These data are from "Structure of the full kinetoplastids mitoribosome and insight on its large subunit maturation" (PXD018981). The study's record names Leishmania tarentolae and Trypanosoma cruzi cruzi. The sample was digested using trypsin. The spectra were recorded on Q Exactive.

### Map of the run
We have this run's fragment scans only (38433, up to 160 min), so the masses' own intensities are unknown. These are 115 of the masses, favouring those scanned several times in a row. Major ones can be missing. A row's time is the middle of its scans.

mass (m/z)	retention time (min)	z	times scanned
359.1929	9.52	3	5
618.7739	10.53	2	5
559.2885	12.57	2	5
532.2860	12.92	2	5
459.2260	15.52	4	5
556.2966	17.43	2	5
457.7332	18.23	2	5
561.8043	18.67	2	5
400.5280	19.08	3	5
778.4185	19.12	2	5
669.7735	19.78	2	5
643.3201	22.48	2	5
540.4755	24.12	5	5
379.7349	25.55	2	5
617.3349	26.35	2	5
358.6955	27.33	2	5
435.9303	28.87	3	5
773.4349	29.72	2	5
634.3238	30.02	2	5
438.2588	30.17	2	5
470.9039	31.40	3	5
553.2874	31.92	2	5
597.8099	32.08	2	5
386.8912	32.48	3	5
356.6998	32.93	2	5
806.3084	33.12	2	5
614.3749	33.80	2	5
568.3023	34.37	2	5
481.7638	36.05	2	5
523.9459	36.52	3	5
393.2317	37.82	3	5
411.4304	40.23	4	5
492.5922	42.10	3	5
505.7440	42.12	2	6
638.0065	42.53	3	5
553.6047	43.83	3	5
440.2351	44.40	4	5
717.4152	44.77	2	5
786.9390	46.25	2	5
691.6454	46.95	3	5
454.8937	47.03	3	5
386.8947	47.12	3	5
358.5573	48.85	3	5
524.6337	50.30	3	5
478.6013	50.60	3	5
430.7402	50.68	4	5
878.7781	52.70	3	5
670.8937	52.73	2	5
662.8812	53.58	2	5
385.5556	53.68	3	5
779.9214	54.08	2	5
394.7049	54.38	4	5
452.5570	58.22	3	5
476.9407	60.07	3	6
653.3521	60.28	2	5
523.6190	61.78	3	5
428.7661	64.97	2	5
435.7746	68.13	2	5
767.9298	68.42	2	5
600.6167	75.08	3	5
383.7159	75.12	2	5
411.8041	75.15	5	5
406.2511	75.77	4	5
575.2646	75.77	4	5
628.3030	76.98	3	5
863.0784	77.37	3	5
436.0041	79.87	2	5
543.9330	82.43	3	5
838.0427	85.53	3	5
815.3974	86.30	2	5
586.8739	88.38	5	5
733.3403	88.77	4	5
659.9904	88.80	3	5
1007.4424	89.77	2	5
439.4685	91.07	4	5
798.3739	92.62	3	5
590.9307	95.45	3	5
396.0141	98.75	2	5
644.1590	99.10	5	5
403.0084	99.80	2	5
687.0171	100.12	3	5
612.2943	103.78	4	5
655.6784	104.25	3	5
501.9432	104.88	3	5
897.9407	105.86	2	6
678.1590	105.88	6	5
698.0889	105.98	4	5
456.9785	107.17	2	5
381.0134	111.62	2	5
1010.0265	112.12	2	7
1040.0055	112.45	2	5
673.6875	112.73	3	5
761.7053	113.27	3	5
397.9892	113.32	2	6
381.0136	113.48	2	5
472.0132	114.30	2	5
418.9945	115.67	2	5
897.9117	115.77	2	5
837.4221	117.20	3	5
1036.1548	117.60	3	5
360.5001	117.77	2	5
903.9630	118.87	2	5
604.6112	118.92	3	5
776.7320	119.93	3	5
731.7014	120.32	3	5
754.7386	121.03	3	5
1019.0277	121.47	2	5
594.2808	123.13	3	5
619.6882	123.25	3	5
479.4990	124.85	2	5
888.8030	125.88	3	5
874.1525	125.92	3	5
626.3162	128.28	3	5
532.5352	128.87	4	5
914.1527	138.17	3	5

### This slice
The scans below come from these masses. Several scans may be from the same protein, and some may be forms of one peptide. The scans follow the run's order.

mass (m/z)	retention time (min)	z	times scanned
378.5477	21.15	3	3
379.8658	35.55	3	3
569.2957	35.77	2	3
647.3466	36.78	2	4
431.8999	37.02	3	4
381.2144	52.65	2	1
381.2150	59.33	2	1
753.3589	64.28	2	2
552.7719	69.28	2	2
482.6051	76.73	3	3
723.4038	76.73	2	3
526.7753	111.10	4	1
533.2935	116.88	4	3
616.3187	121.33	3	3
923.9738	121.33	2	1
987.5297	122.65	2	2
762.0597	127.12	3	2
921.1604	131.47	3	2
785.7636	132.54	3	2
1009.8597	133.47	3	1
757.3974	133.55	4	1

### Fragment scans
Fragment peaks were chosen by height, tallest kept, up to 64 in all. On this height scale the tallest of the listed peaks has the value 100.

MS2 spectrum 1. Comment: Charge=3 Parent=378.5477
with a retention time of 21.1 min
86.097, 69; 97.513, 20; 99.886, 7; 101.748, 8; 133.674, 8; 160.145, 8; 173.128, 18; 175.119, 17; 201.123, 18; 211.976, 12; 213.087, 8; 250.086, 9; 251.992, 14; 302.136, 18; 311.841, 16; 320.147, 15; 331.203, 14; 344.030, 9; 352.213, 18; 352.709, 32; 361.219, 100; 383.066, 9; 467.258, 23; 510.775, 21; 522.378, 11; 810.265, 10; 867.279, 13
Annotation:
y1 175.119
y5^2 361.219
y7^2 467.258
y7^3 311.841
y8^2 510.775
b2 201.123
y5-NH3^2 352.709
a2 173.128
internal-PD 213.087
Imm-L/I 86.097
Interpretation: LSPDPHRRR (0.80) or anything else (0.20)
From: Trafficking protein particle complex subunit (C3747_97g160, A0A2V2WI27, Trypanosoma cruzi), if the peptide is right

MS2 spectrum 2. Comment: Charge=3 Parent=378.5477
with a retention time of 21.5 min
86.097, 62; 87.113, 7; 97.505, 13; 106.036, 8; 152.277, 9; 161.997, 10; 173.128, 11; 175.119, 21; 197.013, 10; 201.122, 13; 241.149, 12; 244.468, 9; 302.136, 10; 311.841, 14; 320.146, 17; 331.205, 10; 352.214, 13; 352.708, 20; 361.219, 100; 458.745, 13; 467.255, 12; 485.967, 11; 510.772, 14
Annotation:
y1 175.119
y5^2 361.219
y7^2 467.255
y7^3 311.841
y8^2 510.772
b2 201.122
y5-NH3^2 352.708
y7-NH3^2 458.745
a2 173.128
Imm-L/I 86.097
Interpretation: LSPDPHRRR (0.80) or anything else (0.20)
From: Trafficking protein particle complex subunit (C3747_97g160, A0A2V2WI27, Trypanosoma cruzi), if the peptide is right

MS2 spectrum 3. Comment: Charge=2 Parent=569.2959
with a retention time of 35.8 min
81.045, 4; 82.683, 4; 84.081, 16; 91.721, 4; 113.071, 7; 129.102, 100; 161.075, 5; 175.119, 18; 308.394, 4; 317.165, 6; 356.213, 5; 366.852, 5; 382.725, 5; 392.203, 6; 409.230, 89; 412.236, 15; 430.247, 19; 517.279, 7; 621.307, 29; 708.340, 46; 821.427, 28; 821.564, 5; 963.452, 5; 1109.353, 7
Annotation:
y1 175.119
y3 409.230
y5 621.307
y6 708.340
y7 821.427
b3 317.165
b4 430.247
b5 517.279
y3-NH3 392.203
b4-H2O 412.236
a2 161.075
Imm-K-NH3 84.081
Interpretation: GMKLSPDPHR (0.99)
From: Trafficking protein particle complex subunit (C3747_97g160, A0A2V2WI27, Trypanosoma cruzi)

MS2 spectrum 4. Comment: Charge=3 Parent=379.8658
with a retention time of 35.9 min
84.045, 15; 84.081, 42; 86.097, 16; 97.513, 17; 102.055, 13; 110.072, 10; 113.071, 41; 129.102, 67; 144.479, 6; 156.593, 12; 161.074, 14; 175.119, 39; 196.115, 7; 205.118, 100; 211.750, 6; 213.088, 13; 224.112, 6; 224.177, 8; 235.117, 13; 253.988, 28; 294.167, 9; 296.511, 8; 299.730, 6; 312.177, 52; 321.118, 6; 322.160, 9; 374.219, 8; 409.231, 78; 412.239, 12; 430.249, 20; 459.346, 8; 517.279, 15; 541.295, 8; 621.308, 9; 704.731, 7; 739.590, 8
The same neutral mass as scan 3, at another charge and at about the same time. Recurring here: that scan's b4, b5, y1, y3 and y5.
Annotation:
y1 175.119
y2 312.177
y2^2 156.593
y3 409.231
y3^2 205.118
y5 621.308
b4 430.249
b5 517.279
y2-H2O 294.167
b4-H2O 412.239
a2 161.074
internal-PD 213.088
internal-PH 235.117
Imm-K-NH3 84.081
Imm-L/I 86.097
Imm-H 110.072
Interpretation: GMKLSPDPHR (0.99)
From: Trafficking protein particle complex subunit (C3747_97g160, A0A2V2WI27, Trypanosoma cruzi)

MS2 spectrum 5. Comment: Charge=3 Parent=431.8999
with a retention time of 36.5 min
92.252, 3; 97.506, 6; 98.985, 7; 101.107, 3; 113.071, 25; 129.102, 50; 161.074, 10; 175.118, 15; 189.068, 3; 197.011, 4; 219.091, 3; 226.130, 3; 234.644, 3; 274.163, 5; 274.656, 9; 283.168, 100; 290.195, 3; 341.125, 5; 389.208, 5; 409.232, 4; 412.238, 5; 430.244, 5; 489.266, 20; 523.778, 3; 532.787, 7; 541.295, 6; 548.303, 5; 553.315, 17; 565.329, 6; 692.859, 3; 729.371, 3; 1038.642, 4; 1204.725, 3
Compared with scan 3, this peptide measures about 156.10 Da heavier. Shared peaks include that scan's b4 and y1. Shifted by that mass: that scan's y3 to 565.329 (y4 here).
Annotation:
y1 175.118
y3^2 234.644
y4 565.329
y4^2 283.168
y6^2 389.208
y8^2 489.266
y9^2 553.315
b2 189.068
b4 430.244
y3-NH3^2 226.130
y4-NH3 548.303
y4-NH3^2 274.656
b4-H2O 412.238
a2 161.074
Imm-K 101.107
Interpretation: GMKLSPDPHRR (0.99)
From: Trafficking protein particle complex subunit (C3747_97g160, A0A2V2WI27, Trypanosoma cruzi)

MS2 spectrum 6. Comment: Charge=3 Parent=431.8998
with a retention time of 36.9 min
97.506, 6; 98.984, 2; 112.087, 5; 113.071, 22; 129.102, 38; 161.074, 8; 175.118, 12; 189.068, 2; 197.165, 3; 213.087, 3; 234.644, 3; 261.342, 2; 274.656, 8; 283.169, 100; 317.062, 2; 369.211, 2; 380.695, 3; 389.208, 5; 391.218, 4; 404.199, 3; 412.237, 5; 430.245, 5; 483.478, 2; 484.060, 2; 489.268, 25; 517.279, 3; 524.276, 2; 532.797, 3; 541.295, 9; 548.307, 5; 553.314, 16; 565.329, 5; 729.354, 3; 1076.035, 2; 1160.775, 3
Same precursor as scan 5 and at about the same time. The peaks in common include that scan's b4, y1, y3^2, y4, y4^2, y6^2, y8^2 and y9^2.
Annotation:
y1 175.118
y3^2 234.644
y4 565.329
y4^2 283.169
y6^2 389.208
y8^2 489.268
y9^2 553.314
y9^3 369.211
b2 189.068
b4 430.245
b5 517.279
b7 729.354
y4-NH3 548.307
y4-NH3^2 274.656
y6-NH3^2 380.695
b4-H2O 412.237
a2 161.074
internal-PD 213.087
internal-PHR 391.218
Imm-R-NH3 112.087
Interpretation: GMKLSPDPHRR (0.99)
From: Trafficking protein particle complex subunit (C3747_97g160, A0A2V2WI27, Trypanosoma cruzi)

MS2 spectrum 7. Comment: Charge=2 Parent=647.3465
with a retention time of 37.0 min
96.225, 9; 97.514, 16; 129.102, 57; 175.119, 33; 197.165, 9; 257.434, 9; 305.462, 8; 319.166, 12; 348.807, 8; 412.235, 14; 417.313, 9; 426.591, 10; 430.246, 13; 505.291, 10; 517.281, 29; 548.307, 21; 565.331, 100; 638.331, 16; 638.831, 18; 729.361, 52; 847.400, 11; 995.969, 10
The same neutral mass as scan 5, at another charge and at about the same time. The peaks in common include that scan's b4, y1 and y4.
Annotation:
y1 175.119
y4 565.331
b4 430.246
b5 517.281
b7 729.361
y4-NH3 548.307
b4-H2O 412.235
p-NH3^2 638.831
Interpretation: GMKLSPDPHRR (0.90)
From: Trafficking protein particle complex subunit (C3747_97g160, A0A2V2WI27, Trypanosoma cruzi)

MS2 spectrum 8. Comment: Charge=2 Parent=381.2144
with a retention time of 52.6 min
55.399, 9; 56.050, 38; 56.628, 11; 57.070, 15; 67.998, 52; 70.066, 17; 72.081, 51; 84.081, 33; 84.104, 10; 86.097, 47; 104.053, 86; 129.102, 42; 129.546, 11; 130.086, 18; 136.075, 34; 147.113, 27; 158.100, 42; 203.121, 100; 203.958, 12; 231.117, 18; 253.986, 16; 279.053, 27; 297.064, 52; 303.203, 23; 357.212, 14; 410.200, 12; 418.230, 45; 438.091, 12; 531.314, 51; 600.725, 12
Annotation:
y1 147.113
y3 303.203
y4 418.230
y5 531.314
b2 231.117
y1-H2O 129.102
y1-NH3 130.086
a2 203.121
Imm-V 72.081
Imm-K-NH3 84.081
Imm-L/I 86.097
Imm-M 104.053
Interpretation: MVLDGVK (0.95)
From: Trafficking protein particle complex subunit (C3747_97g160, A0A2V2WI27, Trypanosoma cruzi)

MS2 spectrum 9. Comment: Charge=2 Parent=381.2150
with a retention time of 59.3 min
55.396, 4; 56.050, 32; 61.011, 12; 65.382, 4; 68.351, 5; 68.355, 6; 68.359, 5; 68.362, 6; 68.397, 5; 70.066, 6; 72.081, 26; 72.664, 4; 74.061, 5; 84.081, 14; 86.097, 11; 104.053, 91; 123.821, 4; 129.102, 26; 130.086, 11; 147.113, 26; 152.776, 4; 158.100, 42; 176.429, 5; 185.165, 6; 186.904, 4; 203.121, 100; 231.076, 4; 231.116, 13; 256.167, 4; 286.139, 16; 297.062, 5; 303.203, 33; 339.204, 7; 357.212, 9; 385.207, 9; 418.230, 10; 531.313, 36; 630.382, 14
The same precursor as scan 8, but 7 min later. Shared peaks include that scan's b2, y1, y3, y4 and y5.
Annotation:
y1 147.113
y3 303.203
y4 418.230
y5 531.313
y6 630.382
b2 231.116
y1-H2O 129.102
y1-NH3 130.086
a2 203.121
internal-LDG 286.139
internal-VLDG 385.207
Imm-V 72.081
Imm-K-NH3 84.081
Imm-L/I 86.097
Imm-M 104.053
Interpretation: MVLDGVK (0.99)
From: Trafficking protein particle complex subunit (C3747_97g160, A0A2V2WI27, Trypanosoma cruzi)

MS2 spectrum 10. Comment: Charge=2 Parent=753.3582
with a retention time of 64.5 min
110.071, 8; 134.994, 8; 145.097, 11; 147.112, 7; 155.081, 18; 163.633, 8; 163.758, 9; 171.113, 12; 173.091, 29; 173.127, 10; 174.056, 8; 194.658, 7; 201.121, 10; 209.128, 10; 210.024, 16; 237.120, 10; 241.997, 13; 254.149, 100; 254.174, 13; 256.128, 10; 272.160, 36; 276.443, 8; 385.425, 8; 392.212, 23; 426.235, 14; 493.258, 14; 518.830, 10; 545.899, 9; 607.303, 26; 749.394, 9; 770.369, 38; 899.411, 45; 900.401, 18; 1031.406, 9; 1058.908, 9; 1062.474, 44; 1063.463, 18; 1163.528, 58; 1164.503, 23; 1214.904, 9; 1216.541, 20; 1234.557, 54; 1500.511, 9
Annotation:
y1 147.112
y4 392.212
y5 493.258
y7 770.369
y9 1062.474
y10 1163.528
y11 1234.557
b2 173.091
b3 272.160
b6 607.303
b8 899.411
y11-H2O 1216.541
b2-H2O 155.081
b3-H2O 254.149
b5-H2O 426.235
a2 145.097
internal-VA 171.113
internal-TV-CO 173.127
internal-TV 201.121
Interpretation: ATVATYEYNTSTGK (0.99)
From: Trafficking protein particle complex subunit (C3747_97g160, A0A2V2WI27, Trypanosoma cruzi)

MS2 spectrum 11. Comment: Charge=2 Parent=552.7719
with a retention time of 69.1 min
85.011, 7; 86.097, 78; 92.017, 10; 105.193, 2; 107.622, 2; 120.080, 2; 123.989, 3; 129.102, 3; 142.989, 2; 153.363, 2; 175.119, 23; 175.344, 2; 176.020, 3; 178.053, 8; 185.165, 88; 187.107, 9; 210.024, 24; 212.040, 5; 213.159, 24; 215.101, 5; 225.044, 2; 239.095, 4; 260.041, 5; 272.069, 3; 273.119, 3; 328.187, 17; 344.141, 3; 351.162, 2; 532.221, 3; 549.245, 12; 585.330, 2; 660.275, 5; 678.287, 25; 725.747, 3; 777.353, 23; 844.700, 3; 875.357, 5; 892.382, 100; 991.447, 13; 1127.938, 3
Annotation:
y1 175.119
y4 549.245
y5 678.287
y6 777.353
y7 892.382
y8 991.447
b2 213.159
b3 328.187
y2-NH3 273.119
y4-NH3 532.221
y5-H2O 660.275
y7-NH3 875.357
a2 185.165
internal-VD-CO 187.107
internal-VD 215.101
Imm-L/I 86.097
Interpretation: LVDVEC[Carbamidomethyl]VDR (0.99)
From: Trafficking protein particle complex subunit (C3747_97g160, A0A2V2WI27, Trypanosoma cruzi)

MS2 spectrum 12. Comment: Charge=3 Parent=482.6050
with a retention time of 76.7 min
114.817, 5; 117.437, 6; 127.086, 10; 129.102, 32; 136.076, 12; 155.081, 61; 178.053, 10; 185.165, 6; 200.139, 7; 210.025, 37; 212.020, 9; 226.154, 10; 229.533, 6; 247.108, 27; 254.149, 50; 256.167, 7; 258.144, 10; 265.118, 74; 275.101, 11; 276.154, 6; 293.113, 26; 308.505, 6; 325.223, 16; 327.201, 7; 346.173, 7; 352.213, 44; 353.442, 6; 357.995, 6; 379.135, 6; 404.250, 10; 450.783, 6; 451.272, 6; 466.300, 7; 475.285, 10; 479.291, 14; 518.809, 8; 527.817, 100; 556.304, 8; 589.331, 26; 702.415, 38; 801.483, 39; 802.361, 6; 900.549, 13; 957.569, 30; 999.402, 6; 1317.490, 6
Annotation:
y2 276.154
y3 404.250
y4 475.285
y5 589.331
y6 702.415
y7 801.483
y8 900.549
y8^2 450.783
y9 957.569
y9^2 479.291
y10^2 527.817
y10^3 352.213
b2 293.113
y1-H2O 129.102
y2-H2O 258.144
y10-H2O^2 518.809
b2-H2O 275.101
a2 265.118
internal-PG-CO 127.086
internal-PG 155.081
internal-AK 200.139
internal-VPG 254.149
internal-GVV 256.167
internal-VLN 327.201
internal-PGVVL 466.300
Imm-Y 136.076
Interpretation: EYVPGVVLNAKEK (0.99)
From: Trafficking protein particle complex subunit (C3747_97g160, A0A2V2WI27, Trypanosoma cruzi)

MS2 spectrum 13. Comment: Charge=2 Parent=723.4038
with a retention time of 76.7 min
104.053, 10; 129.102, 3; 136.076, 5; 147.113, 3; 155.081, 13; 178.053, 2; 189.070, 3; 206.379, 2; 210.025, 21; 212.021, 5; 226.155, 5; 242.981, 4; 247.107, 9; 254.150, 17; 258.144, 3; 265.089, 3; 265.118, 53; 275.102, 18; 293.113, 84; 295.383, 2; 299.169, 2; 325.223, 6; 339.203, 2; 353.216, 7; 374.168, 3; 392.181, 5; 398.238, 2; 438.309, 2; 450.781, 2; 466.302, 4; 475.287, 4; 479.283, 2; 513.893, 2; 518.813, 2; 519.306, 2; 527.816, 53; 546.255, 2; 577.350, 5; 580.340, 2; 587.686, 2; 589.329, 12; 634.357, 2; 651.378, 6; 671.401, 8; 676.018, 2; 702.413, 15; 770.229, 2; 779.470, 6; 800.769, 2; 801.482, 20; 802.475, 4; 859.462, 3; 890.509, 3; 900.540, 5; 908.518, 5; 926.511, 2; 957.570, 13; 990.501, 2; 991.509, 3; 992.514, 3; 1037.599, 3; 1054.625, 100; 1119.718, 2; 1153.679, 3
The same neutral mass as scan 12, in a different charge state and at about the same time. The peaks in common include that scan's b2, y4, y5, y6, y7, y8^2, y9 and y10^2.
Annotation:
y1 147.113
y4 475.287
y5 589.329
y6 702.413
y7 801.482
y8^2 450.781
y9 957.570
y10 1054.625
y10^2 527.816
y11^2 577.350
b2 293.113
b3 392.181
b5 546.255
y1-H2O 129.102
y2-H2O 258.144
y10-NH3 1037.599
y10-H2O^2 518.813
y10-NH3^2 519.306
b2-H2O 275.102
b3-H2O 374.168
a2 265.118
internal-PG 155.081
internal-VPG 254.150
internal-LNA 299.169
internal-VPGV 353.216
internal-VLNA 398.238
internal-PGVVL 466.302
Imm-Y 136.076
Interpretation: EYVPGVVLNAKEK (0.99)
From: Trafficking protein particle complex subunit (C3747_97g160, A0A2V2WI27, Trypanosoma cruzi)

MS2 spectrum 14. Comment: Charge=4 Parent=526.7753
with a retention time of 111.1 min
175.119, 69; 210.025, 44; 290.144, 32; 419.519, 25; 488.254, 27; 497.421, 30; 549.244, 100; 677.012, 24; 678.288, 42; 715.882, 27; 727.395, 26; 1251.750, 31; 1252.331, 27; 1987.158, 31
Against scan 11, the neutral mass is about 999.54 Da heavier. Shared peaks include scan 11's y1, y4 and y5.
Annotation:
y1 175.119
y2 290.144
y4 549.244
y5 678.288
b4 488.254
Interpretation: EKMVLDGVKLVDVEC[Carbamidomethyl]VDR (0.90)
From: Trafficking protein particle complex subunit (C3747_97g160, A0A2V2WI27, Trypanosoma cruzi)

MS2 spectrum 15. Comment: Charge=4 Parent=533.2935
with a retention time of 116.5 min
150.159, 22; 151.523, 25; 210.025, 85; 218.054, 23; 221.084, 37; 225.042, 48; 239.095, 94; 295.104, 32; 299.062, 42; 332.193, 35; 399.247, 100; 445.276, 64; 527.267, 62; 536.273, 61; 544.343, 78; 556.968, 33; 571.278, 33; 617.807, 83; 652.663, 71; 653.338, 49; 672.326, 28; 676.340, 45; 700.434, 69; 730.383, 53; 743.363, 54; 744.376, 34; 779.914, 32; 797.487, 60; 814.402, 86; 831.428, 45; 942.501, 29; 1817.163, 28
Annotation:
y3 332.193
y4 445.276
y5 544.343
y7 700.434
y8 797.487
y8^2 399.247
b4 571.278
b5 672.326
b6 743.363
b7 814.402
b8 942.501
b9^2 536.273
b10^2 617.807
b13^2 744.376
b9-H2O^2 527.267
Interpretation: RMPWTAAKEYVPGVVLNAK (0.99)
From: Trafficking protein particle complex subunit (C3747_97g160, A0A2V2WI27, Trypanosoma cruzi)

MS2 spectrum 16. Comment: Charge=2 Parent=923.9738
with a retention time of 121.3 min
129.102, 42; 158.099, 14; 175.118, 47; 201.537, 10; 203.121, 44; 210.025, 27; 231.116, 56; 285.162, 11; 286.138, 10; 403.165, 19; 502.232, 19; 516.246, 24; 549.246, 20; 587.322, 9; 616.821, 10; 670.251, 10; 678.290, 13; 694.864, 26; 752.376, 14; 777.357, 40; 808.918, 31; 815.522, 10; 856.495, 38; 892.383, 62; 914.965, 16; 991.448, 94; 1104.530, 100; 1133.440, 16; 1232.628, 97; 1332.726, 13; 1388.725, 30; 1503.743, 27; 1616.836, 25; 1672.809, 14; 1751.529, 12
Against scan 14, this peptide measures about 257.14 Da lighter. Recurring here: scan 14's y1, y4 and y5. Shifted by that mass: that scan's b4 to 231.116 (b2 here).
Annotation:
y1 175.118
y4 549.246
y5 678.290
y6 777.357
y7 892.383
y8 991.448
y9 1104.530
y10 1232.628
y10^2 616.821
y12 1388.725
y12^2 694.864
y13 1503.743
y13^2 752.376
y14 1616.836
y14^2 808.918
b2 231.116
b5 516.246
b8 856.495
b15 1672.809
a2 203.121
p-H2O^2 914.965
internal-LDG 286.138
Interpretation: MVLDGVKLVDVEC[Carbamidomethyl]VDR (0.99)
From: Trafficking protein particle complex subunit (C3747_97g160, A0A2V2WI27, Trypanosoma cruzi)

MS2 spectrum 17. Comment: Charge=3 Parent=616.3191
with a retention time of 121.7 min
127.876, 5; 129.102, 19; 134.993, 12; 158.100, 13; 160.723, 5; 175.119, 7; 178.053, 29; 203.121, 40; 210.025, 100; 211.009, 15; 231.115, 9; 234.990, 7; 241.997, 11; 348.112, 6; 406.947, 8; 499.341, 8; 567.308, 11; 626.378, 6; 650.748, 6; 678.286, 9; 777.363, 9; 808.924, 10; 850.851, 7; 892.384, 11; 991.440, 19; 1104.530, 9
The same neutral mass as scan 16, in a different charge state and at about the same time. Shared peaks include scan 16's b2, y1, y5, y6, y7, y8, y9 and y14^2.
Annotation:
y1 175.119
y5 678.286
y6 777.363
y7 892.384
y8 991.440
y9 1104.530
y14^2 808.924
b2 231.115
a2 203.121
Interpretation: MVLDGVKLVDVEC[Carbamidomethyl]VDR (0.90)
From: Trafficking protein particle complex subunit (C3747_97g160, A0A2V2WI27, Trypanosoma cruzi)

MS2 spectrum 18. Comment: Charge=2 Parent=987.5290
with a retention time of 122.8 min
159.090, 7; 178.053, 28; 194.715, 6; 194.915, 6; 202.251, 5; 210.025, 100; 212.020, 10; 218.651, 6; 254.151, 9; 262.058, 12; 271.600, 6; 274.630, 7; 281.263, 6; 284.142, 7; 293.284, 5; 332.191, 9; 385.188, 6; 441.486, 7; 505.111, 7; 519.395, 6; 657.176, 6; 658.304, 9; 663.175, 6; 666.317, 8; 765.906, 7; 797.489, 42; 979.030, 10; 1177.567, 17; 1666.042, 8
Compared with scan 15, this peptide measures about 156.10 Da lighter. Recurring here: that scan's y3 and y8. Moved by the same mass, divided by the ion's charge: scan 15's b7 to 658.304 (b6 here), b13^2 to 666.317 (b12^2 here).
Annotation:
y3 332.191
y8 797.489
b6 658.304
b10 1177.567
b12^2 666.317
p-NH3^2 979.030
internal-VPG 254.151
internal-PWT 385.188
Imm-W 159.090
Interpretation: MPWTAAKEYVPGVVLNAK (0.60) or anything else (0.40)
From: Trafficking protein particle complex subunit (C3747_97g160, A0A2V2WI27, Trypanosoma cruzi), if the peptide is right

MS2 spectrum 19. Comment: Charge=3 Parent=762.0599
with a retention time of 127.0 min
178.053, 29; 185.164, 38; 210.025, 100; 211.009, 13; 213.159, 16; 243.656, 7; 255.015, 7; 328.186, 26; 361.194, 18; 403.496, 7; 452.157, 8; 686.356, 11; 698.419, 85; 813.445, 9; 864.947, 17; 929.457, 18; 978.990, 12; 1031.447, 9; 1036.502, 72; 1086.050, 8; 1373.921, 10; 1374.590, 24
Annotation:
y6 698.419
y7 813.445
y15^2 864.947
y16^2 929.457
y17^2 978.990
y18^2 1036.502
y19^2 1086.050
b2 213.159
b3 328.186
a2 185.164
Interpretation: LVDVEC[Carbamidomethyl]VDRASQVDPLEALR (0.90)
From: Trafficking protein particle complex subunit (C3747_97g160, A0A2V2WI27, Trypanosoma cruzi)

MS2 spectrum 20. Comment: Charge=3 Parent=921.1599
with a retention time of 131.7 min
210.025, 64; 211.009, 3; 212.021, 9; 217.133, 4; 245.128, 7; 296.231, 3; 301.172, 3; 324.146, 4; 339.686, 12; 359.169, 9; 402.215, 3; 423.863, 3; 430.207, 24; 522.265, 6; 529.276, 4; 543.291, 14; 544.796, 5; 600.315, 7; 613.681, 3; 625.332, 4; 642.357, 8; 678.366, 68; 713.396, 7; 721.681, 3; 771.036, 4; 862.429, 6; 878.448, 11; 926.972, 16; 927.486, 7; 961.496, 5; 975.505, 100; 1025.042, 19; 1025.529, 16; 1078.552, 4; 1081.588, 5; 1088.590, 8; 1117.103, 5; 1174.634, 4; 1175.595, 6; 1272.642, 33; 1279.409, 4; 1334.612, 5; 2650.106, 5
Annotation:
y5 678.366
y5^2 339.686
y9 1088.590
y9^2 544.796
y16^2 878.448
y17^2 926.972
y18^2 975.505
y19^2 1025.042
y20^2 1081.588
y21^2 1117.103
b5 529.276
b6 600.315
b7 713.396
internal-PF-CO 217.133
internal-PF 245.128
internal-PFN 359.169
internal-PFNA 430.207
internal-PFNAI 543.291
internal-PFNAIV 642.357
Interpretation: AVPFNAIVPPPPSIGTDVPVDPRSYR (0.90)
From: Trafficking protein particle complex subunit (C3747_97g160, A0A2V2WI27, Trypanosoma cruzi)

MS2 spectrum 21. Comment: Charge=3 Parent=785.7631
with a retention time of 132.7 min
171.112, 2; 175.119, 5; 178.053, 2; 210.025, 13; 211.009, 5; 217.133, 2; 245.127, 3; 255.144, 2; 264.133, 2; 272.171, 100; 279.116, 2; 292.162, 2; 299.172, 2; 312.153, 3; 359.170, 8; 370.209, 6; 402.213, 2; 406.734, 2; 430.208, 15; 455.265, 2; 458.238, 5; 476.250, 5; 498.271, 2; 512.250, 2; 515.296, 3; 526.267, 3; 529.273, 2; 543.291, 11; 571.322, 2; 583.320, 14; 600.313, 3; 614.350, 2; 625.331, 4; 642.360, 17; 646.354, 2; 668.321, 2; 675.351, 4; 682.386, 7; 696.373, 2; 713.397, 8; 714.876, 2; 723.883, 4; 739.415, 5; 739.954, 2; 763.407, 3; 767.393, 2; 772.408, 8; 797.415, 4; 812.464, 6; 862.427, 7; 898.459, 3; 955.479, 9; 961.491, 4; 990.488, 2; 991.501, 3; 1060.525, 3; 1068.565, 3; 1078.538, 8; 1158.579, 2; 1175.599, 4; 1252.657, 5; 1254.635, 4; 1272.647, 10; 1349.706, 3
Against scan 20, this peptide measures about 406.19 Da lighter. The peaks in common include scan 20's b5, b6 and b7. Shifted by that mass, divided by the ion's charge: scan 20's y5 to 272.171 (y2 here), y9 to 682.386 (y6 here), y16^2 to 675.351 (y13^2 here), y17^2 to 723.883 (y14^2 here), y18^2 to 772.408 (y15^2 here).
Annotation:
y1 175.119
y2 272.171
y5 583.320
y5^2 292.162
y6 682.386
y7 797.415
y8 898.459
y9 955.479
y10 1068.565
y12 1252.657
y13 1349.706
y13^2 675.351
y14^2 723.883
y15^2 772.408
b2 171.112
b5 529.273
b6 600.313
b7 713.397
b8 812.464
y2-NH3 255.144
y10-NH3^2 526.267
y14-H2O^2 714.876
y15-H2O^2 763.407
b5-NH3 512.250
b7-NH3 696.373
internal-PF-CO 217.133
internal-PF 245.127
internal-NAI 299.172
internal-DVP 312.153
internal-PFN 359.170
internal-PFNA 430.208
internal-VPFN 458.238
internal-PPPPS 476.250
internal-PFNAI 543.291
internal-PFNAIV 642.360
Interpretation: AVPFNAIVPPPPSIGTDVPVDPR (0.99)
From: Trafficking protein particle complex subunit (C3747_97g160, A0A2V2WI27, Trypanosoma cruzi)

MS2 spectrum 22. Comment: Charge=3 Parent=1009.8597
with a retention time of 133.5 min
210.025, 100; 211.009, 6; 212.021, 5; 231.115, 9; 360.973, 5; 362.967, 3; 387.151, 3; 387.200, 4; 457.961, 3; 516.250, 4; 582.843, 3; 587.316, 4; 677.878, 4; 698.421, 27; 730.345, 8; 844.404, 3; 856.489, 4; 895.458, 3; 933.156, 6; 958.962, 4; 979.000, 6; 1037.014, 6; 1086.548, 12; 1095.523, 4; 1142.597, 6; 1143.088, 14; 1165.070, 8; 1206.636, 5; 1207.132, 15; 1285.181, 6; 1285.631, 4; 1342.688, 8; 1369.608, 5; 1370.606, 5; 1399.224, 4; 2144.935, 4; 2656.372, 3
Relative to scan 16, the neutral mass is about 1180.62 Da heavier. Shared peaks include that scan's b2, b5 and b8. Moved by the same mass, divided by the ion's charge: that scan's y10^2 to 1207.132 (y21^2 here), y12^2 to 1285.181 (y23^2 here), y13^2 to 1342.688 (y24^2 here), y14^2 to 1399.224 (y25^2 here).
Annotation:
y6 698.421
y18^2 1037.014
y19^2 1086.548
y20^2 1143.088
y21^2 1207.132
y23^2 1285.181
y24^2 1342.688
y24^3 895.458
y25^2 1399.224
y25^3 933.156
b2 231.115
b5 516.250
b8 856.489
Interpretation: MVLDGVKLVDVEC[Carbamidomethyl]VDRASQ[Deamidated]VDPLEALR (0.55) or MVLDGVKLVDVEC[Carbamidomethyl]VDRASQVDPLEALR selected as M+1 (0.35)
The 1 Da shift has two readings: isotope or deamidation.
From: Trafficking protein particle complex subunit (C3747_97g160, A0A2V2WI27, Trypanosoma cruzi)

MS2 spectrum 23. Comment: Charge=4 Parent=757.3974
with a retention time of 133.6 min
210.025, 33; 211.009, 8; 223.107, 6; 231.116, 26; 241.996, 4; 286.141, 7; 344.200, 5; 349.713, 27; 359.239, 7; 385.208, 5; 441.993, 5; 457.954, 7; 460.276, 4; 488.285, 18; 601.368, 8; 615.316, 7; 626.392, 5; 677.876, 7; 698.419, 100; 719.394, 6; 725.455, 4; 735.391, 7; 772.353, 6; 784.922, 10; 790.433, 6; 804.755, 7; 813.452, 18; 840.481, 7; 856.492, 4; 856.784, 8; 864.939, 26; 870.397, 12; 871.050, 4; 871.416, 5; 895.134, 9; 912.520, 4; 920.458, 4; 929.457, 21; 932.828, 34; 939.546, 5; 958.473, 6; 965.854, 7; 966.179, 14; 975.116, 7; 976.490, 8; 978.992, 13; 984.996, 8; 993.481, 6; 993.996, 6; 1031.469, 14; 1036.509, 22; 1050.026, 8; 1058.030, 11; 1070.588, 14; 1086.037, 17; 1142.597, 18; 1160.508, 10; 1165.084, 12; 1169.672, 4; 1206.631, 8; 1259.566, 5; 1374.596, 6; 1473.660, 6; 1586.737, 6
Compared with scan 19, this peptide measures about 742.40 Da heavier. The peaks in common include that scan's y6, y7, y15^2, y16^2, y17^2, y18^2 and y19^2. Shifted by that mass: scan 19's b3 to 1070.588 (b10 here).
Annotation:
y3 359.239
y4 488.285
y5 601.368
y6 698.419
y6^2 349.713
y7 813.452
y8 912.520
y12^2 677.876
y13^2 735.391
y14^2 784.922
y15^2 864.939
y16^2 929.457
y17^2 978.992
y18^2 1036.509
y19^2 1086.037
y20^2 1142.597
y21^2 1206.631
y21^3 804.755
y23^3 856.784
y24^3 895.134
y25^3 932.828
y26^3 965.854
b2 231.116
b3 344.200
b6 615.316
b8 856.492
b10 1070.588
b11 1169.672
b18^2 993.996
b19^2 1058.030
b21^2 1165.084
y16-H2O^2 920.458
b18-H2O^2 984.996
internal-LDG 286.141
internal-VLDG 385.208
Interpretation: MVLDGVKLVDVEC[Carbamidomethyl]VDRASQVDPLEALR (0.99)
From: Trafficking protein particle complex subunit (C3747_97g160, A0A2V2WI27, Trypanosoma cruzi)
Probably co-isolated: SYEFHEPLRTQNAEDMKAFQADVVDAASTALAEK [z=5] - y4 460.276, y7 719.394, y8 790.433, y10 976.490

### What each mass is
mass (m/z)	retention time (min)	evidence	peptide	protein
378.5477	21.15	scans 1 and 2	LSPDPHRRR (uncertain)	Trafficking protein particle complex subunit (A0A2V2WI27), if the peptide is right
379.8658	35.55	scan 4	GMKLSPDPHR	Trafficking protein particle complex subunit (A0A2V2WI27)
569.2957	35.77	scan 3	GMKLSPDPHR	Trafficking protein particle complex subunit (A0A2V2WI27)
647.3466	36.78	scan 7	GMKLSPDPHRR	Trafficking protein particle complex subunit (A0A2V2WI27)
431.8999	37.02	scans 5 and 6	GMKLSPDPHRR	Trafficking protein particle complex subunit (A0A2V2WI27)
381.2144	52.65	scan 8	MVLDGVK	Trafficking protein particle complex subunit (A0A2V2WI27)
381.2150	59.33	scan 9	MVLDGVK	Trafficking protein particle complex subunit (A0A2V2WI27)
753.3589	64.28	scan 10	ATVATYEYNTSTGK	Trafficking protein particle complex subunit (A0A2V2WI27)
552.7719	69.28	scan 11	LVDVEC[Carbamidomethyl]VDR	Trafficking protein particle complex subunit (A0A2V2WI27)
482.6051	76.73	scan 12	EYVPGVVLNAKEK	Trafficking protein particle complex subunit (A0A2V2WI27)
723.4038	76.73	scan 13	EYVPGVVLNAKEK	Trafficking protein particle complex subunit (A0A2V2WI27)
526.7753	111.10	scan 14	EKMVLDGVKLVDVEC[Carbamidomethyl]VDR	Trafficking protein particle complex subunit (A0A2V2WI27)
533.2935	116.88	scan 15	RMPWTAAKEYVPGVVLNAK	Trafficking protein particle complex subunit (A0A2V2WI27)
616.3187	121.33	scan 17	MVLDGVKLVDVEC[Carbamidomethyl]VDR	Trafficking protein particle complex subunit (A0A2V2WI27)
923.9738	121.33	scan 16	MVLDGVKLVDVEC[Carbamidomethyl]VDR	Trafficking protein particle complex subunit (A0A2V2WI27)
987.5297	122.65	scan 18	MPWTAAKEYVPGVVLNAK (uncertain)	Trafficking protein particle complex subunit (A0A2V2WI27), if the peptide is right
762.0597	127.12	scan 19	LVDVEC[Carbamidomethyl]VDRASQVDPLEALR	Trafficking protein particle complex subunit (A0A2V2WI27)
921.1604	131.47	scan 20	AVPFNAIVPPPPSIGTDVPVDPRSYR	Trafficking protein particle complex subunit (A0A2V2WI27)
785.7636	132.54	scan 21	AVPFNAIVPPPPSIGTDVPVDPR	Trafficking protein particle complex subunit (A0A2V2WI27)
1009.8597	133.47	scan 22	MVLDGVKLVDVEC[Carbamidomethyl]VDRASQ[Deamidated]VDPLEALR (uncertain)	Trafficking protein particle complex subunit (A0A2V2WI27)
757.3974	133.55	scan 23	MVLDGVKLVDVEC[Carbamidomethyl]VDRASQVDPLEALR	Trafficking protein particle complex subunit (A0A2V2WI27)

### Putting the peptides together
- Scans 3, 4, 5, 6, 7, 8, 9, 10, 11, 12, 13, 14, 15, 16, 17, 19, 20, 21, 22 and 23: 13 peptides of Trafficking protein particle complex subunit (C3747_97g160, A0A2V2WI27, Trypanosoma cruzi). These scans cover residues 26-98 and 180-205 of its 256 residues. Scans 1, 2 and 18 may belong here too.